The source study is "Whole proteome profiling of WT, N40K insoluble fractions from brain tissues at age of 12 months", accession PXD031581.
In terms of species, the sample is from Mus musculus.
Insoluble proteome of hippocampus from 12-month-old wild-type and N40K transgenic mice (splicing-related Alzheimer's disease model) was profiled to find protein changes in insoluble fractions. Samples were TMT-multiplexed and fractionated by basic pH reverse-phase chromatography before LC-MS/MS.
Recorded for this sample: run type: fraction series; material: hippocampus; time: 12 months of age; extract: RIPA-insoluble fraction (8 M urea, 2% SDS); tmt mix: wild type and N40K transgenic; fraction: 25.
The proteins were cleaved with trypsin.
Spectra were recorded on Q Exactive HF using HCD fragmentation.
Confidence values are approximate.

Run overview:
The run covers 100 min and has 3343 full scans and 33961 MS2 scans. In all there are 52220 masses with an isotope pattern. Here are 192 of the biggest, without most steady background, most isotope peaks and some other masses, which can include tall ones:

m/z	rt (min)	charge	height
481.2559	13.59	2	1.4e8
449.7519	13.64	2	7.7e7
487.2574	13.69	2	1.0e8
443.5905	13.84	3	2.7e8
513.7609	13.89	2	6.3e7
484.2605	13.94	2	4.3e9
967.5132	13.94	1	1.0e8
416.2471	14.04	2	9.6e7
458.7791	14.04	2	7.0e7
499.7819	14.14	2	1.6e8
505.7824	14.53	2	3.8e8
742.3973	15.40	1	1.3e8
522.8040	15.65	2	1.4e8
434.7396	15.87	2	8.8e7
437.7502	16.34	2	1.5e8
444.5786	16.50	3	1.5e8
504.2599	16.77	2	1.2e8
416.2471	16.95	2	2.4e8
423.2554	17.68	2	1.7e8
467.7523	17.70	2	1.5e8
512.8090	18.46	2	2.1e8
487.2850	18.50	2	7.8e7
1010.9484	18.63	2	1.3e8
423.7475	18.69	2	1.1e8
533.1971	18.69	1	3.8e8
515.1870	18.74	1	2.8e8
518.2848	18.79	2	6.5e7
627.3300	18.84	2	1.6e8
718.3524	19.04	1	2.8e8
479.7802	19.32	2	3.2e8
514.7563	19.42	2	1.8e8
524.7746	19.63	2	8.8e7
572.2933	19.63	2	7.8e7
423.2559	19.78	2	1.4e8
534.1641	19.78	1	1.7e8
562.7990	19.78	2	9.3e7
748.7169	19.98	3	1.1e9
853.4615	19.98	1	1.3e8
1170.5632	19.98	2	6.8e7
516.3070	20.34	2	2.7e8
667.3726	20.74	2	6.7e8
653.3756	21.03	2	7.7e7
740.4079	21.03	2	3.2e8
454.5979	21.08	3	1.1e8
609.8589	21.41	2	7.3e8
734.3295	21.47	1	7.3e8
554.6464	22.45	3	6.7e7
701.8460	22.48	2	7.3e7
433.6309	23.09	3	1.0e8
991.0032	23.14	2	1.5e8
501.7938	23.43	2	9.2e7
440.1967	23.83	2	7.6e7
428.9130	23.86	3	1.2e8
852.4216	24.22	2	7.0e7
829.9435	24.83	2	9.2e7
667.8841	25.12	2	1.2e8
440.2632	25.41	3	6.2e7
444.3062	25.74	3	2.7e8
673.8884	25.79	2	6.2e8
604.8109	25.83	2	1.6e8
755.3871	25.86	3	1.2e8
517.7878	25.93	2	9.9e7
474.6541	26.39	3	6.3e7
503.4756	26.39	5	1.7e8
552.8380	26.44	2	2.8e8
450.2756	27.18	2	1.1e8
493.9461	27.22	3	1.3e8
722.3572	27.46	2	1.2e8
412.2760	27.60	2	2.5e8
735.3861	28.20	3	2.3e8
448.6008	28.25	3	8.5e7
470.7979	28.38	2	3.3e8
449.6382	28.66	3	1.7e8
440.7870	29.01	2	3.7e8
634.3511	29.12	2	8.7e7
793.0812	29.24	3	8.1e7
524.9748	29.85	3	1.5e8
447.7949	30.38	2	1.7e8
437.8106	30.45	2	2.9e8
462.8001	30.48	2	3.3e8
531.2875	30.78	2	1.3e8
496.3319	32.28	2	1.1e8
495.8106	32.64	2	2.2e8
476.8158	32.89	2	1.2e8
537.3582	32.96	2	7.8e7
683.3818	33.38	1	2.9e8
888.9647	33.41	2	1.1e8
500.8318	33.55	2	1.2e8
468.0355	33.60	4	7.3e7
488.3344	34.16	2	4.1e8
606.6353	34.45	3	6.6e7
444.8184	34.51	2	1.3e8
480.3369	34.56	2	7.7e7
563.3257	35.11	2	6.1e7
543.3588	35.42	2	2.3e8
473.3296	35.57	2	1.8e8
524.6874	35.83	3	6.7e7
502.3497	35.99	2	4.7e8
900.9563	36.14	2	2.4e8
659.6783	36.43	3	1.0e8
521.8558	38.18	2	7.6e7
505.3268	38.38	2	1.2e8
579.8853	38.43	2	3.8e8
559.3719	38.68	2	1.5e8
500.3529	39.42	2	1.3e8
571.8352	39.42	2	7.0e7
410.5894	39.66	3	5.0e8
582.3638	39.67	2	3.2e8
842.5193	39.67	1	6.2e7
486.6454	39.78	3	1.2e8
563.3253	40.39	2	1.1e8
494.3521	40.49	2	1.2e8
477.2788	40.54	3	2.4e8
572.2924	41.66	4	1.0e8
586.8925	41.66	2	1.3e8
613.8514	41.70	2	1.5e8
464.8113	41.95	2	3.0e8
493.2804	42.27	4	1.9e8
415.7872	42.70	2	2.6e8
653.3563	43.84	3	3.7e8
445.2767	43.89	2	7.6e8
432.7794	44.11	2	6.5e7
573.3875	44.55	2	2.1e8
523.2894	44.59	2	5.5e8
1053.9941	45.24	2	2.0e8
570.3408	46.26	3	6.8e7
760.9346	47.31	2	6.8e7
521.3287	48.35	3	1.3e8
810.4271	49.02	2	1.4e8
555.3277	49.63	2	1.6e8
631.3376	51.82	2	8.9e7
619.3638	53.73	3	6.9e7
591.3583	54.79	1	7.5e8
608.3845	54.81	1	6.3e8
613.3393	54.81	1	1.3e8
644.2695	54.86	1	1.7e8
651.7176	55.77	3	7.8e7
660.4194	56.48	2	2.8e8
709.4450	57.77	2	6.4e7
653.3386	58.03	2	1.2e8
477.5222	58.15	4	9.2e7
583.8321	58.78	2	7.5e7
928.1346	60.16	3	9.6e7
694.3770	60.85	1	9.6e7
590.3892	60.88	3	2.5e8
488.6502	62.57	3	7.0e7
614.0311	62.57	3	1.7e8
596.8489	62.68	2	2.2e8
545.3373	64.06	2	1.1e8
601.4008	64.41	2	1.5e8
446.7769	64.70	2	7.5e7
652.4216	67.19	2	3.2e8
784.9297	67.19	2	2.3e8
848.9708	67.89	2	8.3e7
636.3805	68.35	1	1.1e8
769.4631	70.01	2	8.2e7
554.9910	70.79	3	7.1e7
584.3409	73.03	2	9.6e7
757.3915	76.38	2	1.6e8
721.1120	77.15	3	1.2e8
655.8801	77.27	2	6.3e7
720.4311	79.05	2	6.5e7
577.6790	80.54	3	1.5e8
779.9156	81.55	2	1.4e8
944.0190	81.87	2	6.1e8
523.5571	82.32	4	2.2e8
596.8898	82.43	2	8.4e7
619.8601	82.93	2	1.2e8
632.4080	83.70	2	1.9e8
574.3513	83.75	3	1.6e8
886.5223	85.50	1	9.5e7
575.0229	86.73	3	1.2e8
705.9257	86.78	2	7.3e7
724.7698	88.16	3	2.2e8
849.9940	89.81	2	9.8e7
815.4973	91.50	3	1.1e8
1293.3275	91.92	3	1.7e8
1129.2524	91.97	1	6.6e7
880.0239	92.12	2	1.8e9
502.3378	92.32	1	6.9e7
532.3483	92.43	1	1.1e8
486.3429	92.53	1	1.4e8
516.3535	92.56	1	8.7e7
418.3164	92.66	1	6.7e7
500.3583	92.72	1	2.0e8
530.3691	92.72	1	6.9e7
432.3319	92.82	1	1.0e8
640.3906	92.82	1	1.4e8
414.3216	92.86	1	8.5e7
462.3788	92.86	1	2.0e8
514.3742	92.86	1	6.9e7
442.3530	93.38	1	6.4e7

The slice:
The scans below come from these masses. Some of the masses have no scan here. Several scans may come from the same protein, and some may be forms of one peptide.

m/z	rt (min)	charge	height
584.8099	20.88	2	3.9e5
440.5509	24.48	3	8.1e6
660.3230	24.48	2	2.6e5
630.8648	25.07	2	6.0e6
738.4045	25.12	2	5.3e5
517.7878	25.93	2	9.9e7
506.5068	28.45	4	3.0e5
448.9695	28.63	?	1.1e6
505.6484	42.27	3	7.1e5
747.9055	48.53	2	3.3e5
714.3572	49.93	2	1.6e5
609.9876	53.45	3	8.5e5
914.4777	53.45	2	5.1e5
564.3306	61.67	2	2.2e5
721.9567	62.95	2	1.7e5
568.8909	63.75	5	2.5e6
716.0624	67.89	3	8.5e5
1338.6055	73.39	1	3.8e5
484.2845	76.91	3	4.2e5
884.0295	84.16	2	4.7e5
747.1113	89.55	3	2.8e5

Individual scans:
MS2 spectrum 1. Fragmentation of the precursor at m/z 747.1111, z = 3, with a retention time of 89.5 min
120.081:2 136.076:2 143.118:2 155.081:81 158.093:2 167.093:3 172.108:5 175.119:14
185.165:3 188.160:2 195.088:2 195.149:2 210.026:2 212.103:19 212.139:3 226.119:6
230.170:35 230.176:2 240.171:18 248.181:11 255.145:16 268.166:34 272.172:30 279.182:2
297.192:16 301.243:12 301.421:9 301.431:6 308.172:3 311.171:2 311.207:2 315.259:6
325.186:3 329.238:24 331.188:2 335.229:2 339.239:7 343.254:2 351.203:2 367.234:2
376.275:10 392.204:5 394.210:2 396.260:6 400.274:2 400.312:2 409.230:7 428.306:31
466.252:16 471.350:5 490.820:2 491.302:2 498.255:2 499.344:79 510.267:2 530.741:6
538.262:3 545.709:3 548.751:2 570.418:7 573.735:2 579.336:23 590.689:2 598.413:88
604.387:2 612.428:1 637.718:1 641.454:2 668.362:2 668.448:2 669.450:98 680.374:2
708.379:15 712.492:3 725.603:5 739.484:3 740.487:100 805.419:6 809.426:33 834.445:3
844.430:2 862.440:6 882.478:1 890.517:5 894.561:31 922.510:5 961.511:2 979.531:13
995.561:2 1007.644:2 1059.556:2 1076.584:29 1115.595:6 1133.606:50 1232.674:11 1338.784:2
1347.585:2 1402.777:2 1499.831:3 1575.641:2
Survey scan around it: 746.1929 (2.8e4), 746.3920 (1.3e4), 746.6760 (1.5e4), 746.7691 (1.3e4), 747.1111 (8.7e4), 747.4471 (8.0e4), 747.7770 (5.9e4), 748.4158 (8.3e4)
Peptide candidates:
1. (+229.16)-VVAVAAPGLVGPGLTELGHPR (0.99)
Assignments:
  155.081 int(PG)
  158.093 y1-NH3
  167.093 int(GH-CO)
  175.119 y1
  195.088 int(GH)
  212.103 int(GPG)
  226.119 int(APG)
  230.170 intact tag
  255.145 y2-NH3
  268.166 int(PGL)
  272.172 y2
  301.243 a1
  308.172 int(LGH)
  311.171 int(VGPG)
  325.186 int(GPGL)
  329.238 b1
  367.234 int(PGLV)
  392.204 y3-NH3
  400.312 a2
  409.230 y3
  428.306 b2
  466.252 y4
  471.350 a3
  498.255 int(PGLTE)
  499.344 b3
  570.418 a4
  579.336 y5
  598.413 b4
  641.454 a5
  669.450 b5
  708.379 y6
  712.492 a6
  740.487 b6
  809.426 y7
  894.561 b8
  922.510 y8
  979.531 y9
  1007.644 b9
  1059.556 y10-NH3
  1076.584 y10
  1115.595 y11-H2O
  1133.606 y11
  1232.674 y12
  1402.777 y14
  1499.831 y15

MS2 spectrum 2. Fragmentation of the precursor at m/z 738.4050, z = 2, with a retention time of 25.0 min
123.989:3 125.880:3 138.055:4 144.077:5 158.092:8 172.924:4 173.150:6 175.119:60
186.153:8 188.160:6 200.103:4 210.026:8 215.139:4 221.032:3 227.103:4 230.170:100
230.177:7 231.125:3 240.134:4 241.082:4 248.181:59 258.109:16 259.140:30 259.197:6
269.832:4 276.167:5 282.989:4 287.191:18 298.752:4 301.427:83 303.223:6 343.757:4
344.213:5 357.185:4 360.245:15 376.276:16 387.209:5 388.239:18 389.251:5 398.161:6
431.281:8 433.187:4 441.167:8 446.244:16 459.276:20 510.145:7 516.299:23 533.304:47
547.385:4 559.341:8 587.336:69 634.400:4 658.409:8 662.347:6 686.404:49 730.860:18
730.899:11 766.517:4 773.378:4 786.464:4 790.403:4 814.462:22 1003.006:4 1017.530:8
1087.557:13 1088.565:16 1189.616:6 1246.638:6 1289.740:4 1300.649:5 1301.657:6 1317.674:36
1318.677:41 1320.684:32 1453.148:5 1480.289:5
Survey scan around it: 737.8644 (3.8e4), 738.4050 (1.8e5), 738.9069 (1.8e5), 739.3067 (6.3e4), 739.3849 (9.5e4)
Peptide candidates:
1. (+229.16)-GTAGAVQEGSITR (0.99)
Assignments:
  158.092 y1-NH3
  175.119 y1
  200.103 int(AGA)
  215.139 int(IT)
  230.170 intact tag
  258.109 int(QE)
  259.140 y2-NH3
  259.197 a1
  276.167 y2
  287.191 b1
  360.245 a2
  388.239 b2
  389.251 y3
  431.281 a3
  459.276 b3
  516.299 b4
  533.304 y5
  559.341 a5
  587.336 b5
  658.409 a6
  662.347 y6
  686.404 b6
  773.378 y7-NH3
  786.464 a7
  790.403 y7
  814.462 b7
  1017.530 y10
  1087.557 b10
  1088.565 y11
  1189.616 y12

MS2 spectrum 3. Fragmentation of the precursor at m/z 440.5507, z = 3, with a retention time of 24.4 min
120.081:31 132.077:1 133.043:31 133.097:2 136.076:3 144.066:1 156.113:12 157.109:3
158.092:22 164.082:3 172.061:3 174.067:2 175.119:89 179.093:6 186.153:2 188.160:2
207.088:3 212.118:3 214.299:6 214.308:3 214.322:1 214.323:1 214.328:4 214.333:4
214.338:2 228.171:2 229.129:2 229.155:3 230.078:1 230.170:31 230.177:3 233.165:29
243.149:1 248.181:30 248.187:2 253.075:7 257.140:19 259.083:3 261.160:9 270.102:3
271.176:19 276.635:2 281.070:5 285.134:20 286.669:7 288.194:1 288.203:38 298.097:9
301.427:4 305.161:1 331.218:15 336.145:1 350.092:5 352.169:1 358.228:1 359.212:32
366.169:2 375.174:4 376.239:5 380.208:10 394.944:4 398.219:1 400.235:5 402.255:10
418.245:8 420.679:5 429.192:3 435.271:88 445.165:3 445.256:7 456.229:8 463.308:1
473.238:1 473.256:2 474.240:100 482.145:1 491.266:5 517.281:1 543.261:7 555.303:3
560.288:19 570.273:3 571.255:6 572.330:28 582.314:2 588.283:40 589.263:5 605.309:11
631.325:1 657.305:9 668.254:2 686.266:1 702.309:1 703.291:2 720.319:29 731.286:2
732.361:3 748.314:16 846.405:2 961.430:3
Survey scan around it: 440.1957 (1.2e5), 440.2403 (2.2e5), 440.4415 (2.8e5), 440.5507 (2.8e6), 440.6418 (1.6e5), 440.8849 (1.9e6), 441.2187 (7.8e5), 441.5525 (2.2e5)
Peptide candidates:
1. (+229.16)-EDNC(+57.02)HFLR (0.99)
Assignments:
  120.081 imm(F)
  133.043 imm(C(cam))
  157.109 y1-H2O
  158.092 y1-NH3
  175.119 y1
  230.078 int(DN)
  230.170 intact tag
  233.165 int(FL-CO)
  257.140 int(HF-CO)
  261.160 int(FL)
  270.102 int(C(+57.02)H-CO)
  271.176 y2-NH3
  285.134 int(HF)
  286.669 y4++
  288.203 y2
  298.097 int(C(+57.02)H)
  331.218 a1
  359.212 b1
  398.219 int(HFL)
  418.245 y3-NH3
  435.271 y3
  445.165 int(C(+57.02)HF)
  456.229 b2-H2O
  474.240 b2
  555.303 y4-NH3
  560.288 a3
  570.273 b3-H2O
  571.255 b3-NH3
  572.330 y4
  588.283 b3
  720.319 a4
  731.286 b4-NH3
  732.361 y5
  748.314 b4
  846.405 y6
  961.430 y7

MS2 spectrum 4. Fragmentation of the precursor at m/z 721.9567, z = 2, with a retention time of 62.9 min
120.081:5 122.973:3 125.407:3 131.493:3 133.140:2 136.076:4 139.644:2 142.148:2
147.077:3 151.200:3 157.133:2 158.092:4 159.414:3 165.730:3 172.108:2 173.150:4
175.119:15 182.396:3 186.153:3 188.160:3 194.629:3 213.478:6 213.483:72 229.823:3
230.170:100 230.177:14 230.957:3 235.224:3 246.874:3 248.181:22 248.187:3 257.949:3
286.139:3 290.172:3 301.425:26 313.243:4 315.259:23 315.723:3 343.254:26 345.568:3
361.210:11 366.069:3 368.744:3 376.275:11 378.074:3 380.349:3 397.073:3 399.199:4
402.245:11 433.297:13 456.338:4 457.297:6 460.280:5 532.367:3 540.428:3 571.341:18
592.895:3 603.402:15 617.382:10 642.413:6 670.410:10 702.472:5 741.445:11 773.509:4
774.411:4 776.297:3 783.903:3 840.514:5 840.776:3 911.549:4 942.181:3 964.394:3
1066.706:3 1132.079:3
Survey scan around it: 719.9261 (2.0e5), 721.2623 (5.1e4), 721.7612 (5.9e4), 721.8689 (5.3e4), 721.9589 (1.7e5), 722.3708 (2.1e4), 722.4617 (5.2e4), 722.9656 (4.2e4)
Peptide candidates:
1. (+229.16)-INNVAVAVGK(+229.16) (0.99)
Assignments:
  230.170 intact tag
  315.259 a1
  343.254 b1
  376.275 y1
  399.199 int(NNVA)
  433.297 y2
  457.297 b2
  532.367 y3
  571.341 b3
  603.402 y4
  642.413 a4
  670.410 b4
  702.472 y5
  741.445 b5
  773.509 y6
  840.514 b6
  911.549 b7

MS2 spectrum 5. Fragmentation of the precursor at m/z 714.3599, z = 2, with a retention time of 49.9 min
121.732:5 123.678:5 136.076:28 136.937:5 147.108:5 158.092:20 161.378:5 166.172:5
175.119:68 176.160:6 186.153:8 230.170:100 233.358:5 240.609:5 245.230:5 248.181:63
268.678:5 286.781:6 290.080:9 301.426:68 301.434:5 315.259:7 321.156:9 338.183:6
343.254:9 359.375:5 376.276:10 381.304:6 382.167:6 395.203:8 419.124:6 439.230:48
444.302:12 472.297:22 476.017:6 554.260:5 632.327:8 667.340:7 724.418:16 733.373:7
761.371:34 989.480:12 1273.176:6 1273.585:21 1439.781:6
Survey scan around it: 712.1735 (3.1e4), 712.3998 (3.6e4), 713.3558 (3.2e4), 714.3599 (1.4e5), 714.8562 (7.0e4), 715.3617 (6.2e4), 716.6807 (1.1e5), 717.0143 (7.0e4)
Peptide candidates:
1. (+229.16)-LEC(+57.02)EIDTYR (0.99)
Assignments:
  136.076 imm(Y)
  158.092 y1-NH3
  175.119 y1
  230.170 intact tag
  290.080 int(EC(+57.02))
  315.259 a1
  321.156 y2-NH3
  338.183 y2
  343.254 b1
  419.124 int(EC(+57.02)E)
  439.230 y3
  444.302 a2
  472.297 b2
  554.260 y4
  632.327 b3
  667.340 y5
  733.373 a4
  761.371 b4
  989.480 b6

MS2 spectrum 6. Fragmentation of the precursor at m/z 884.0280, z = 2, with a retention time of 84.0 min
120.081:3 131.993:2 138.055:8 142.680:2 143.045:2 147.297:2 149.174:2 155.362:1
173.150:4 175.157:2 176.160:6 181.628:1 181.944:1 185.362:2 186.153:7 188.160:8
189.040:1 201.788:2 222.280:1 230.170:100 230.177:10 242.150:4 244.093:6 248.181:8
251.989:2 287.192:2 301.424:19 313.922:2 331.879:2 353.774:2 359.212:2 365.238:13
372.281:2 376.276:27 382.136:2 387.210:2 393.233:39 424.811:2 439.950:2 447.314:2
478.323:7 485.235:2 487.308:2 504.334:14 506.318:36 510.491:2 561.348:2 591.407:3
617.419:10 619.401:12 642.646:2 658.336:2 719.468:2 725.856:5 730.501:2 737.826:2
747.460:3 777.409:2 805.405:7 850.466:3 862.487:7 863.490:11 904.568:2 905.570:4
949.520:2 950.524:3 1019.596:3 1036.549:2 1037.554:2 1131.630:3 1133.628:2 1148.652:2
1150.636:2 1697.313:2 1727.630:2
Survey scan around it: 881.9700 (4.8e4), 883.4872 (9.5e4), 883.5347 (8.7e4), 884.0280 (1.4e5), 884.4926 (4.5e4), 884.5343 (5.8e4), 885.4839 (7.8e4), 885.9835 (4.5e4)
Peptide candidates:
1. (+229.16)-YLIQDSSILQK(+229.16) at M+1 (0.99)
Assignments:
  230.170 intact tag
  365.238 a1
  376.276 y1
  393.233 b1
  478.323 a2
  487.308 y2-NH3
  504.334 y2
  506.318 b2
  591.407 a3
  617.419 y3
  619.401 b3
  719.468 a4
  730.501 y4
  747.460 b4
  862.487 b5
  863.490 b5 isotope
  904.568 y6
  905.570 y6 isotope
  949.520 b6
  950.524 b6 isotope
  1019.596 y7
  1036.549 b7
  1037.554 b7 isotope
  1131.630 b8-H2O

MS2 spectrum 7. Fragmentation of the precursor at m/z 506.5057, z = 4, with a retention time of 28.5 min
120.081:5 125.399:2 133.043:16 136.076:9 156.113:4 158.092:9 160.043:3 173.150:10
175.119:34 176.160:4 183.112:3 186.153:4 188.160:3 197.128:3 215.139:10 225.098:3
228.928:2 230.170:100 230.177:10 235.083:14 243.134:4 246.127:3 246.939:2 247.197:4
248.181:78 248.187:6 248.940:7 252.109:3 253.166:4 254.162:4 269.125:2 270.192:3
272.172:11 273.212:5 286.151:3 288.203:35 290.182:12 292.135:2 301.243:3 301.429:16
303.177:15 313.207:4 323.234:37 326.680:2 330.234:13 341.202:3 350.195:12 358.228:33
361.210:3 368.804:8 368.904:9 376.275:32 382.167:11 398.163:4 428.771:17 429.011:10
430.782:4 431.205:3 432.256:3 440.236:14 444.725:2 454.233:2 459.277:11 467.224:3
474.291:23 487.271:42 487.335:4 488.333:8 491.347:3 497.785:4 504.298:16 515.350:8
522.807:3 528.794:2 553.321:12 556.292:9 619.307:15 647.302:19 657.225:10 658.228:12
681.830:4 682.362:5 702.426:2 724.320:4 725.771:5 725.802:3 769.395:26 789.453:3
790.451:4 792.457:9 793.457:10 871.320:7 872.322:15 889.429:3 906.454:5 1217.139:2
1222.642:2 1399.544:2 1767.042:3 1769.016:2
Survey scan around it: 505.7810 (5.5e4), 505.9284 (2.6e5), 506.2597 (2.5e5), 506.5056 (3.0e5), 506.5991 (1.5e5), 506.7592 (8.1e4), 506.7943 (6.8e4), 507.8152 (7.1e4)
Peptide candidates:
1. (+229.16)-QEC(+57.02)LELNHSELHQR at M+1 (0.80)
2. (+229.16)-QEC(+57.02)LELN(+0.98)HSELHQR (0.20)
Assignments under the best match:
  133.043 imm(C(cam))
  158.092 y1-NH3
  175.119 y1
  230.170 intact tag
  286.151 y2-NH3
  303.177 y2
  330.234 a1
  358.228 b1
  440.236 y3
  444.725 y7-H2O++
  459.277 a2
  467.224 int(HSEL)
  487.271 b2
  553.321 y4
  619.307 a3
  647.302 b3
  682.362 y5
  769.395 y6
  889.429 b5
  906.454 y7

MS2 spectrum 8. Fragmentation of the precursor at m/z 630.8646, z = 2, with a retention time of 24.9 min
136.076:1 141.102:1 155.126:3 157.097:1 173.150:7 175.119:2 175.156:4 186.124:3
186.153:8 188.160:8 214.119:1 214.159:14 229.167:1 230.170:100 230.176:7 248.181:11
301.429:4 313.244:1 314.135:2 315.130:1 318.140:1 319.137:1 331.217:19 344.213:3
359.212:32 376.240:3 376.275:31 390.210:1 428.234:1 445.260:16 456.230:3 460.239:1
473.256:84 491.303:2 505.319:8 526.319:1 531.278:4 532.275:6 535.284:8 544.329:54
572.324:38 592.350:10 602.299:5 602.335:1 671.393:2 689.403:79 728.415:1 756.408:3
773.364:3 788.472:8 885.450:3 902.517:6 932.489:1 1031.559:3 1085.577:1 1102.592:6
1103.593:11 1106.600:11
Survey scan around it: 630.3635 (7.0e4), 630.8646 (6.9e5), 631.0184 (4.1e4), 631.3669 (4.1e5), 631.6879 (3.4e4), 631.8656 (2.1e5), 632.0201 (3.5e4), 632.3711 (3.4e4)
Peptide candidates:
1. (+229.16)-ENVPSEK(+229.16) (0.99)
Assignments:
  186.124 int(NV-CO)
  214.119 int(NV)
  230.170 intact tag
  314.135 int(PSE)
  331.217 a1
  359.212 b1
  376.275 y1
  445.260 a2
  456.230 b2-NH3
  473.256 b2
  505.319 y2
  544.329 a3
  572.324 b3
  592.350 y3
  671.393 y4-H2O
  689.403 y4
  728.415 a5
  756.408 b5
  788.472 y5
  885.450 b6
  902.517 y6

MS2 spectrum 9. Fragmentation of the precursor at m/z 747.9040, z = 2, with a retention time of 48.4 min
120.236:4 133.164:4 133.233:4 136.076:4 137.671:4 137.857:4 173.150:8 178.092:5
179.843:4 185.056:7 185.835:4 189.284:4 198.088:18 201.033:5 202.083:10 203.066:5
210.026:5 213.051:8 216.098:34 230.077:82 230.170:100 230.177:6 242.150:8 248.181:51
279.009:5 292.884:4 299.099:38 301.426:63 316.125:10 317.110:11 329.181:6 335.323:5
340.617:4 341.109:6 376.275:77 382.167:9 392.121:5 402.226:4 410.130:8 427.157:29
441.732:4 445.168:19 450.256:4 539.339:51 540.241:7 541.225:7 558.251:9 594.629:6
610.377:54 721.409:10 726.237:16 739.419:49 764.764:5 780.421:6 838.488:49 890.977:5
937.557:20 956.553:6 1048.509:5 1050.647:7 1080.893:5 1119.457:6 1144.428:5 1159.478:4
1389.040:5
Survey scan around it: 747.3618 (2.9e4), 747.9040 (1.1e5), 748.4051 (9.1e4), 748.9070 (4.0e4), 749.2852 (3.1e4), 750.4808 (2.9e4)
Peptide candidates:
1. NDSQLVVEAYK(+229.16) (0.99)
Assignments:
  136.076 imm(Y)
  185.056 int(DS-H2O)
  198.088 int(SQ-H2O)
  202.083 a2
  203.066 int(DS)
  213.051 b2-NH3
  216.098 int(SQ)
  230.077 b2
  230.170 intact tag
  242.150 int(QL)
  299.099 b3-H2O
  317.110 b3
  329.181 int(SQL)
  376.275 y1
  427.157 b4-H2O
  445.168 b4
  539.339 y2
  540.241 b5-H2O
  541.225 b5-NH3
  558.251 b5
  610.377 y3
  721.409 y4-H2O
  739.419 y4
  838.488 y5
  937.557 y6
  1050.647 y7

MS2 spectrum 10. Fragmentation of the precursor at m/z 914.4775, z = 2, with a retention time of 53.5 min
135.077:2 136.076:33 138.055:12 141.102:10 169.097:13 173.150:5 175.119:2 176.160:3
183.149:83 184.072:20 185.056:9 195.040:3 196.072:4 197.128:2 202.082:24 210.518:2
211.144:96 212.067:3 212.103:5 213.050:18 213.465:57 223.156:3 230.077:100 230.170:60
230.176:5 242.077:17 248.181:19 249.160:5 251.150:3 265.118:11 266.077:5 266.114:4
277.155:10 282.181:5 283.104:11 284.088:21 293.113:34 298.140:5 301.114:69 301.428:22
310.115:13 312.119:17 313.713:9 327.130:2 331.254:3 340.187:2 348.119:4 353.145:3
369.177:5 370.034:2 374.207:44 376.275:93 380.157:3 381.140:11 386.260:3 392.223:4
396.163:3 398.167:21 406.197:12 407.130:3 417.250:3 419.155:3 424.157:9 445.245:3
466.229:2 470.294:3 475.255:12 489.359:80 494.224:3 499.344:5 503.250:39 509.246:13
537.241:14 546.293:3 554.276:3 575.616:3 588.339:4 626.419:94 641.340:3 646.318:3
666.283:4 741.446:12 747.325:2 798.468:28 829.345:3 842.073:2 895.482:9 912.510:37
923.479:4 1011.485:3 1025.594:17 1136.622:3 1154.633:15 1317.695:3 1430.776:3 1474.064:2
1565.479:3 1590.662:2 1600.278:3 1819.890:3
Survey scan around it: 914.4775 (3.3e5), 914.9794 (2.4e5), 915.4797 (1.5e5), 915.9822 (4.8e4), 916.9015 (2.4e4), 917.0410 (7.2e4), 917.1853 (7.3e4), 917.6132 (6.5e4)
Peptide candidates:
1. NDAPLYEINGDHLK(+229.16) (0.99)
Assignments:
  136.076 imm(Y)
  141.102 int(AP-CO)
  169.097 int(AP)
  183.149 int(PL-CO)
  202.082 a2
  211.144 int(PL)
  212.067 b2-H2O
  213.050 b2-NH3
  223.156 int(HL-CO)
  230.077 b2
  230.170 intact tag
  249.160 int(LY-CO)
  251.150 int(HL)
  265.118 int(YE-CO)
  277.155 int(LY)
  282.181 int(APL)
  283.104 b3-H2O
  284.088 b3-NH3
  293.113 int(YE)
  301.114 b3
  310.115 int(GDH)
  374.207 int(PLY)
  376.275 y1
  380.157 b4-H2O
  381.140 b4-NH3
  398.167 b4
  406.197 int(LYE)
  424.157 int(NGDH)
  445.245 int(APLY)
  489.359 y2
  494.224 b5-NH3
  503.250 int(PLYE)
  626.419 y3
  741.446 y4
  798.468 y5
  895.482 y6-NH3
  912.510 y6
  1025.594 y7
  1136.622 y8-H2O
  1154.633 y8
  1317.695 y9
  1430.776 y10

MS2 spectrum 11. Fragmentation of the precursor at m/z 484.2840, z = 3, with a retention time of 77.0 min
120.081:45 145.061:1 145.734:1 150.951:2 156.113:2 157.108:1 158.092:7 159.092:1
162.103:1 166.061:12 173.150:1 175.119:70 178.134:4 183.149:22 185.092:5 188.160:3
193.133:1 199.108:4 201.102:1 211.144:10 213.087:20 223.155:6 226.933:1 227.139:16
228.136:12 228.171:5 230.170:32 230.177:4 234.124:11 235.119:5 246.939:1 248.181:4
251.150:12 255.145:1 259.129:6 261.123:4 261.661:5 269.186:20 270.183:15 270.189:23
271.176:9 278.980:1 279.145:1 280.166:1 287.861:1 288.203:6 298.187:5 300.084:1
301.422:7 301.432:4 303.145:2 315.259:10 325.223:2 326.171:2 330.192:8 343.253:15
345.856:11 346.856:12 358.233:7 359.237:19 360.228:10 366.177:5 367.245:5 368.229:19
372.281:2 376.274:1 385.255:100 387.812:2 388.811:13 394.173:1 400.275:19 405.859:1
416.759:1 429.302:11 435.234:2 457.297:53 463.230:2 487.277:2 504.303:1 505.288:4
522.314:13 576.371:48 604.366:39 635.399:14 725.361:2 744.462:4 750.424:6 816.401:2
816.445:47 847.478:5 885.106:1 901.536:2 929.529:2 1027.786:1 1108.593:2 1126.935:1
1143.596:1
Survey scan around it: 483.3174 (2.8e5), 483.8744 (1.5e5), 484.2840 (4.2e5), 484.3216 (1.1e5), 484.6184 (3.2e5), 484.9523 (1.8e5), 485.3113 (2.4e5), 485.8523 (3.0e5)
Peptide candidates:
1. (+229.16)-LGGFPDLHPLR (0.99)
Assignments:
  120.081 imm(F)
  157.108 y1-H2O
  158.092 y1-NH3
  175.119 y1
  183.149 int(PL-CO)
  185.092 int(PD-CO)
  193.133 y3++
  211.144 int(PL)
  213.087 int(PD)
  223.155 int(LH-CO)
  230.170 intact tag
  235.119 int(HP)
  251.150 int(LH)
  261.661 y4++
  271.176 y2-NH3
  288.203 y2
  315.259 a1
  326.171 int(PDL)
  343.253 b1
  366.177 int(DLH)
  367.245 y3-H2O
  368.229 y3-NH3
  372.281 a2
  385.255 y3
  400.275 b2
  429.302 a3
  457.297 b3
  463.230 int(PDLH)
  504.303 y4-H2O
  505.288 y4-NH3
  522.314 y4
  576.371 a4
  604.366 b4
  635.399 y5
  750.424 y6
  816.445 b6
  847.478 y7
  901.536 a7
  929.529 b7
  1108.593 y10

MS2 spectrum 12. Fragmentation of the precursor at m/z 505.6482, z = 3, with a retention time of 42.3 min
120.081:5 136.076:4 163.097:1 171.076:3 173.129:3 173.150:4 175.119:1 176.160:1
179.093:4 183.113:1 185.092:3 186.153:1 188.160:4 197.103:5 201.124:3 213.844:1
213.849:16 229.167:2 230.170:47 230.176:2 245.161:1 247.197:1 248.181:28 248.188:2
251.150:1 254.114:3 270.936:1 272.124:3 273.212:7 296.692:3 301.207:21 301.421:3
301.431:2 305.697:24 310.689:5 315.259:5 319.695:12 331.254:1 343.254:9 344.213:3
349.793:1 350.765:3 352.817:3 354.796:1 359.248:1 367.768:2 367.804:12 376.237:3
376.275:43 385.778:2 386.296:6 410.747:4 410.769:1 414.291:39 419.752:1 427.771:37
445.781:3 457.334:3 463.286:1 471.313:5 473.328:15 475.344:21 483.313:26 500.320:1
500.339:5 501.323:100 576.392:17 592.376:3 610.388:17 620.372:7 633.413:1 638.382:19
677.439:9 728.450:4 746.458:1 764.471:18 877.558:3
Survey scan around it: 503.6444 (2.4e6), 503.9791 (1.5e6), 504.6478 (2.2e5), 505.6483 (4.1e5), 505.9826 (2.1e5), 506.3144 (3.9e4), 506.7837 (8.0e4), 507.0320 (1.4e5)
Peptide candidates:
1. (+229.16)-ALSHLSTTVK(+229.16) (0.99)
Assignments:
  173.129 int(LS-CO)
  183.113 int(LS-H2O)
  201.124 int(LS)
  230.170 intact tag
  251.150 int(HL)
  273.212 a1
  301.207 b1
  310.689 b4-H2O++
  319.695 b4++
  359.248 y1-NH3
  376.237 b5++
  376.275 y1
  386.296 a2
  410.747 b6-H2O++
  414.291 b2
  419.752 b6++
  457.334 y2-H2O
  473.328 a3
  475.344 y2
  483.313 b3-H2O
  501.323 b3
  576.392 y3
  610.388 a4
  620.372 b4-H2O
  638.382 b4
  677.439 y4
  746.458 y5-H2O
  764.471 y5
  877.558 y6

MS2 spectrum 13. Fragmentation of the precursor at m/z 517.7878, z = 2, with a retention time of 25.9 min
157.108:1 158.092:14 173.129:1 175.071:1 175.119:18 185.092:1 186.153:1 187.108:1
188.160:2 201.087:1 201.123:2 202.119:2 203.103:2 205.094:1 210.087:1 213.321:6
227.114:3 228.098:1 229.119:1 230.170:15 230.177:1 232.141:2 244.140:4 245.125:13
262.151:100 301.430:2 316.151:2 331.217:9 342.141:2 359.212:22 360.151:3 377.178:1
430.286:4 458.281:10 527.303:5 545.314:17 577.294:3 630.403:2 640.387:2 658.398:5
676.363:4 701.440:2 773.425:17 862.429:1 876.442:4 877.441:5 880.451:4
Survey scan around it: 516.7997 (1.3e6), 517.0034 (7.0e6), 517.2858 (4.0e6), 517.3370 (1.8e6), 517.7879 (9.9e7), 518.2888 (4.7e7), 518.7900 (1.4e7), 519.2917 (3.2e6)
Peptide candidates:
1. (+229.16)-EVSLDSR (0.99)
Assignments:
  157.108 y1-H2O
  158.092 y1-NH3
  173.129 int(SL-CO)
  175.119 y1
  187.108 int(VS)
  201.123 int(SL)
  229.119 int(LD)
  230.170 intact tag
  244.140 y2-H2O
  245.125 y2-NH3
  262.151 y2
  316.151 int(SLD)
  331.217 a1
  359.212 b1
  360.151 y3-NH3
  377.178 y3
  430.286 a2
  458.281 b2
  527.303 b3-H2O
  545.314 b3
  577.294 y5
  630.403 a4
  640.387 b4-H2O
  658.398 b4
  676.363 y6
  773.425 b5

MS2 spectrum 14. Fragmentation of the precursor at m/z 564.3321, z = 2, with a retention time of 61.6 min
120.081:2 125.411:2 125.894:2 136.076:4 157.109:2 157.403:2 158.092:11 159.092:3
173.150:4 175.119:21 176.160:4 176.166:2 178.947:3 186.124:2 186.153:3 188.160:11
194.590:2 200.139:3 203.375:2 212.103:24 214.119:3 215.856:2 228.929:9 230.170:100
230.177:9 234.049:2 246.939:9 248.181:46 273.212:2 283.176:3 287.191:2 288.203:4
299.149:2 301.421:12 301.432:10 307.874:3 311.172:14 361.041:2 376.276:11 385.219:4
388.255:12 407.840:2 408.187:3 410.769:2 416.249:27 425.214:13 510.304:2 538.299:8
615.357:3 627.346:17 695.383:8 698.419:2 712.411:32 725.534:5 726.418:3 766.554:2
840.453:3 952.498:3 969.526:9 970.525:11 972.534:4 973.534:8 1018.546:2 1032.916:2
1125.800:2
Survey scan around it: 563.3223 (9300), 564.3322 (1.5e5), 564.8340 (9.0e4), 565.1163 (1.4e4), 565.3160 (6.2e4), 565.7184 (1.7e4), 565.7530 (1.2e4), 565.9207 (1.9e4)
Peptide candidates:
1. (+229.16)-WPNVNLR (0.99)
Assignments:
  157.109 y1-H2O
  158.092 y1-NH3
  159.092 imm(W)
  175.119 y1
  230.170 intact tag
  288.203 y2
  311.172 int(PNV)
  385.219 y3-NH3
  388.255 a1
  416.249 b1
  425.214 int(PNVN)
  538.299 int(PNVNL)
  615.357 y5
  627.346 b3
  695.383 y6-NH3
  698.419 a4
  712.411 y6
  726.418 b4
  840.453 b5

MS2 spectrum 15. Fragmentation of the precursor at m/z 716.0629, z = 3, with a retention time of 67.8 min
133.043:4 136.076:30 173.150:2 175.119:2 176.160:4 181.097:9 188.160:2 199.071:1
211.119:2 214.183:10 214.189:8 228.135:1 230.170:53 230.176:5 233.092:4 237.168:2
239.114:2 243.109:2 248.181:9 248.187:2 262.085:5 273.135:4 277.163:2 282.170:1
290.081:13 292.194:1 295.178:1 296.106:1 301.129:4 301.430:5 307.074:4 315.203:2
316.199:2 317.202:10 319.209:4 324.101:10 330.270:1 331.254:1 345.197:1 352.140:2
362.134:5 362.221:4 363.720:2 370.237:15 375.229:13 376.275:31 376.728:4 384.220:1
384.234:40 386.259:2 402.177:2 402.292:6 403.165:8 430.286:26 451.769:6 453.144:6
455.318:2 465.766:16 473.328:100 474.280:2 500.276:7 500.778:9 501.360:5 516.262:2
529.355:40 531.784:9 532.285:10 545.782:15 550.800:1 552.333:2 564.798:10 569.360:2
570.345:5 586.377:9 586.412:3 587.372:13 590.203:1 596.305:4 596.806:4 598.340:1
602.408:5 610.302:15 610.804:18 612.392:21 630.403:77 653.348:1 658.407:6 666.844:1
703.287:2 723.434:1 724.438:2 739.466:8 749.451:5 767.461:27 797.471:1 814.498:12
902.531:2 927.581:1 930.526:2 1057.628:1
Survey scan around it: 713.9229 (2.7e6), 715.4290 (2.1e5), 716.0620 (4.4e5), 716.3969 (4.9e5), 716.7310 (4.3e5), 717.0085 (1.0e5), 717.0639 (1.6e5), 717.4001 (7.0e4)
Peptide candidates:
1. (+229.16)-SLVTHYC(+57.02)ELVGANPK(+229.16) (0.99)
Assignments:
  133.043 imm(C(cam))
  136.076 imm(Y)
  211.119 int(TH-CO)
  228.135 int(VGA)
  230.170 intact tag
  237.168 y2++
  239.114 int(TH)
  243.109 int(GAN)
  262.085 int(C(+57.02)E-CO)
  273.135 int(HY-CO)
  290.081 int(C(+57.02)E)
  296.106 int(YC(+57.02)-CO)
  301.129 int(HY)
  317.202 b1
  324.101 int(YC(+57.02))
  375.229 b5-H2O++
  376.275 y1
  384.234 b5++
  402.177 int(THY)
  402.292 a2
  403.165 int(C(+57.02)EL)
  430.286 b2
  453.144 int(YC(+57.02)E)
  455.318 y2-H2O
  465.766 b6++
  473.328 y2
  501.360 a3
  529.355 b3
  545.782 b7++
  569.360 y3-H2O
  570.345 y3-NH3
  587.372 y3
  590.203 int(HYC(+57.02)E)
  602.408 a4
  610.302 b8++
  610.804 b8++ isotope
  612.392 b4-H2O
  630.403 b4
  658.407 y4
  666.844 b9++
  739.466 a5
  749.451 b5-H2O
  767.461 b5
  797.471 y6-NH3
  814.498 y6
  902.531 a6
  927.581 y7
  930.526 b6

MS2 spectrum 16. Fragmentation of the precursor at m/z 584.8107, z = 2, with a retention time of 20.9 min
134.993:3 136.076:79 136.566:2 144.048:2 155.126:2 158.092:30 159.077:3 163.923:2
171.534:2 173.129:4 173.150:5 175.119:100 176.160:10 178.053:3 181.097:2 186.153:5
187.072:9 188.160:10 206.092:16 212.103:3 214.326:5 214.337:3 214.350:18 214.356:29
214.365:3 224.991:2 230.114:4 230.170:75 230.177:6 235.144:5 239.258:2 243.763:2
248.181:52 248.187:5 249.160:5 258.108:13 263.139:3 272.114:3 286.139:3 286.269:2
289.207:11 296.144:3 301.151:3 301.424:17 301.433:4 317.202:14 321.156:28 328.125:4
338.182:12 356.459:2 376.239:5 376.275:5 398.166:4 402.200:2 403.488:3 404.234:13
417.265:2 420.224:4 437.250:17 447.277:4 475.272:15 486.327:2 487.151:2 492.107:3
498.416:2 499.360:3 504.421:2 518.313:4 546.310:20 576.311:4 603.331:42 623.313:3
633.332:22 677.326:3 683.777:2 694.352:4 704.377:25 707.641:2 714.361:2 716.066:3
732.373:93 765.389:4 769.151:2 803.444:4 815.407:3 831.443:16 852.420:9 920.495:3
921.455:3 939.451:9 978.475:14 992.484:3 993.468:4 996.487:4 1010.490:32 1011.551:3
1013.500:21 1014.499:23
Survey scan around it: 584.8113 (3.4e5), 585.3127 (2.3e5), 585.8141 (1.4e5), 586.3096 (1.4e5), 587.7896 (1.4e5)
Peptide candidates:
1. (+229.16)-SSAAGEVYR (0.99)
Assignments:
  136.076 imm(Y)
  158.092 y1-NH3
  159.077 int(SA)
  175.119 y1
  187.072 int(GE)
  212.103 int(SAA-H2O)
  230.114 int(SAA)
  230.170 intact tag
  235.144 int(VY-CO)
  258.108 int(AGE)
  263.139 int(VY)
  286.139 int(GEV)
  289.207 a1
  317.202 b1
  321.156 y2-NH3
  338.182 y2
  376.239 a2
  404.234 b2
  420.224 y3-NH3
  437.250 y3
  447.277 a3
  475.272 b3
  518.313 a4
  546.310 b4
  603.331 b5
  623.313 y5
  677.326 y6-NH3
  694.352 y6
  704.377 a6
  714.361 b6-H2O
  732.373 b6
  765.389 y7
  803.444 a7
  831.443 b7
  852.420 y8

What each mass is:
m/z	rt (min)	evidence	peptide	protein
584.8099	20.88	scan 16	(+229.16)-SSAAGEVYR	Ncor1
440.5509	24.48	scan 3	(+229.16)-EDNC(+57.02)HFLR	Rapgef4
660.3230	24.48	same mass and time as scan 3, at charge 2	(+229.16)-EDNC(+57.02)HFLR	Rapgef4
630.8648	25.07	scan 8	(+229.16)-ENVPSEK(+229.16)	a variant or close relative of Rapgef4
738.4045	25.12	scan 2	(+229.16)-GTAGAVQEGSITR	Ncor1
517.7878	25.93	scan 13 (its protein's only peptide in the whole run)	(+229.16)-EVSLDSR	Rgs19 (or a close relative) (rests on one peptide)
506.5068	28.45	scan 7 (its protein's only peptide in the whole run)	(+229.16)-QEC(+57.02)LELNHSELHQR at M+1 (uncertain)	Clstn2 (rests on one peptide)
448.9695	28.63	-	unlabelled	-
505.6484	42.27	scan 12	(+229.16)-ALSHLSTTVK(+229.16)	Rapgef4
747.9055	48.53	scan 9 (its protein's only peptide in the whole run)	NDSQLVVEAYK(+229.16)	Fnbp1 (rests on one peptide)
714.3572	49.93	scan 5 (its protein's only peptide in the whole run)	(+229.16)-LEC(+57.02)EIDTYR	Krt32 (or a close relative), a contaminant (rests on one peptide)
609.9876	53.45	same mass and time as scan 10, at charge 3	NDAPLYEINGDHLK(+229.16)	Gpc4
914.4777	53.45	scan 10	NDAPLYEINGDHLK(+229.16)	Gpc4
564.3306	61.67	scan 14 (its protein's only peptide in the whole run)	(+229.16)-WPNVNLR	Rictor (rests on one peptide)
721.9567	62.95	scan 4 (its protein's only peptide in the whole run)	(+229.16)-INNVAVAVGK(+229.16)	Gpr180 (rests on one peptide)
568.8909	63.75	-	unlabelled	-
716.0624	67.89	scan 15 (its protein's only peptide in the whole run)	(+229.16)-SLVTHYC(+57.02)ELVGANPK(+229.16)	Scyl1 (rests on one peptide)
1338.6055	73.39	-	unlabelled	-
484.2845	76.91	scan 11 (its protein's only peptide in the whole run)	(+229.16)-LGGFPDLHPLR	Lrrc10b (rests on one peptide)
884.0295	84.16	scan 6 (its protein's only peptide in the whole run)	(+229.16)-YLIQDSSILQK(+229.16) at M+1	Rictor (rests on one peptide)
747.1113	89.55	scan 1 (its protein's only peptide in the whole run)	(+229.16)-VVAVAAPGLVGPGLTELGHPR	Ahdc1 (rests on one peptide)

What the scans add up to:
- Scans 2 and 16: 2 peptides of Nuclear receptor corepressor 1 (Ncor1, Q60974). These scans cover residues 1145-1157 and 1560-1568 of its 2453 residues.
- Scans 3, 8 and 12: 3 peptides of Rap guanine nucleotide exchange factor 4 (Rapgef4, Q9EQZ6) or of its close relatives.
- Scans 6 and 14: 2 peptides of Rapamycin-insensitive companion of mTOR (Rictor, Q6QI06). These scans cover residues 109-119 and 557-563 of its 1708 residues.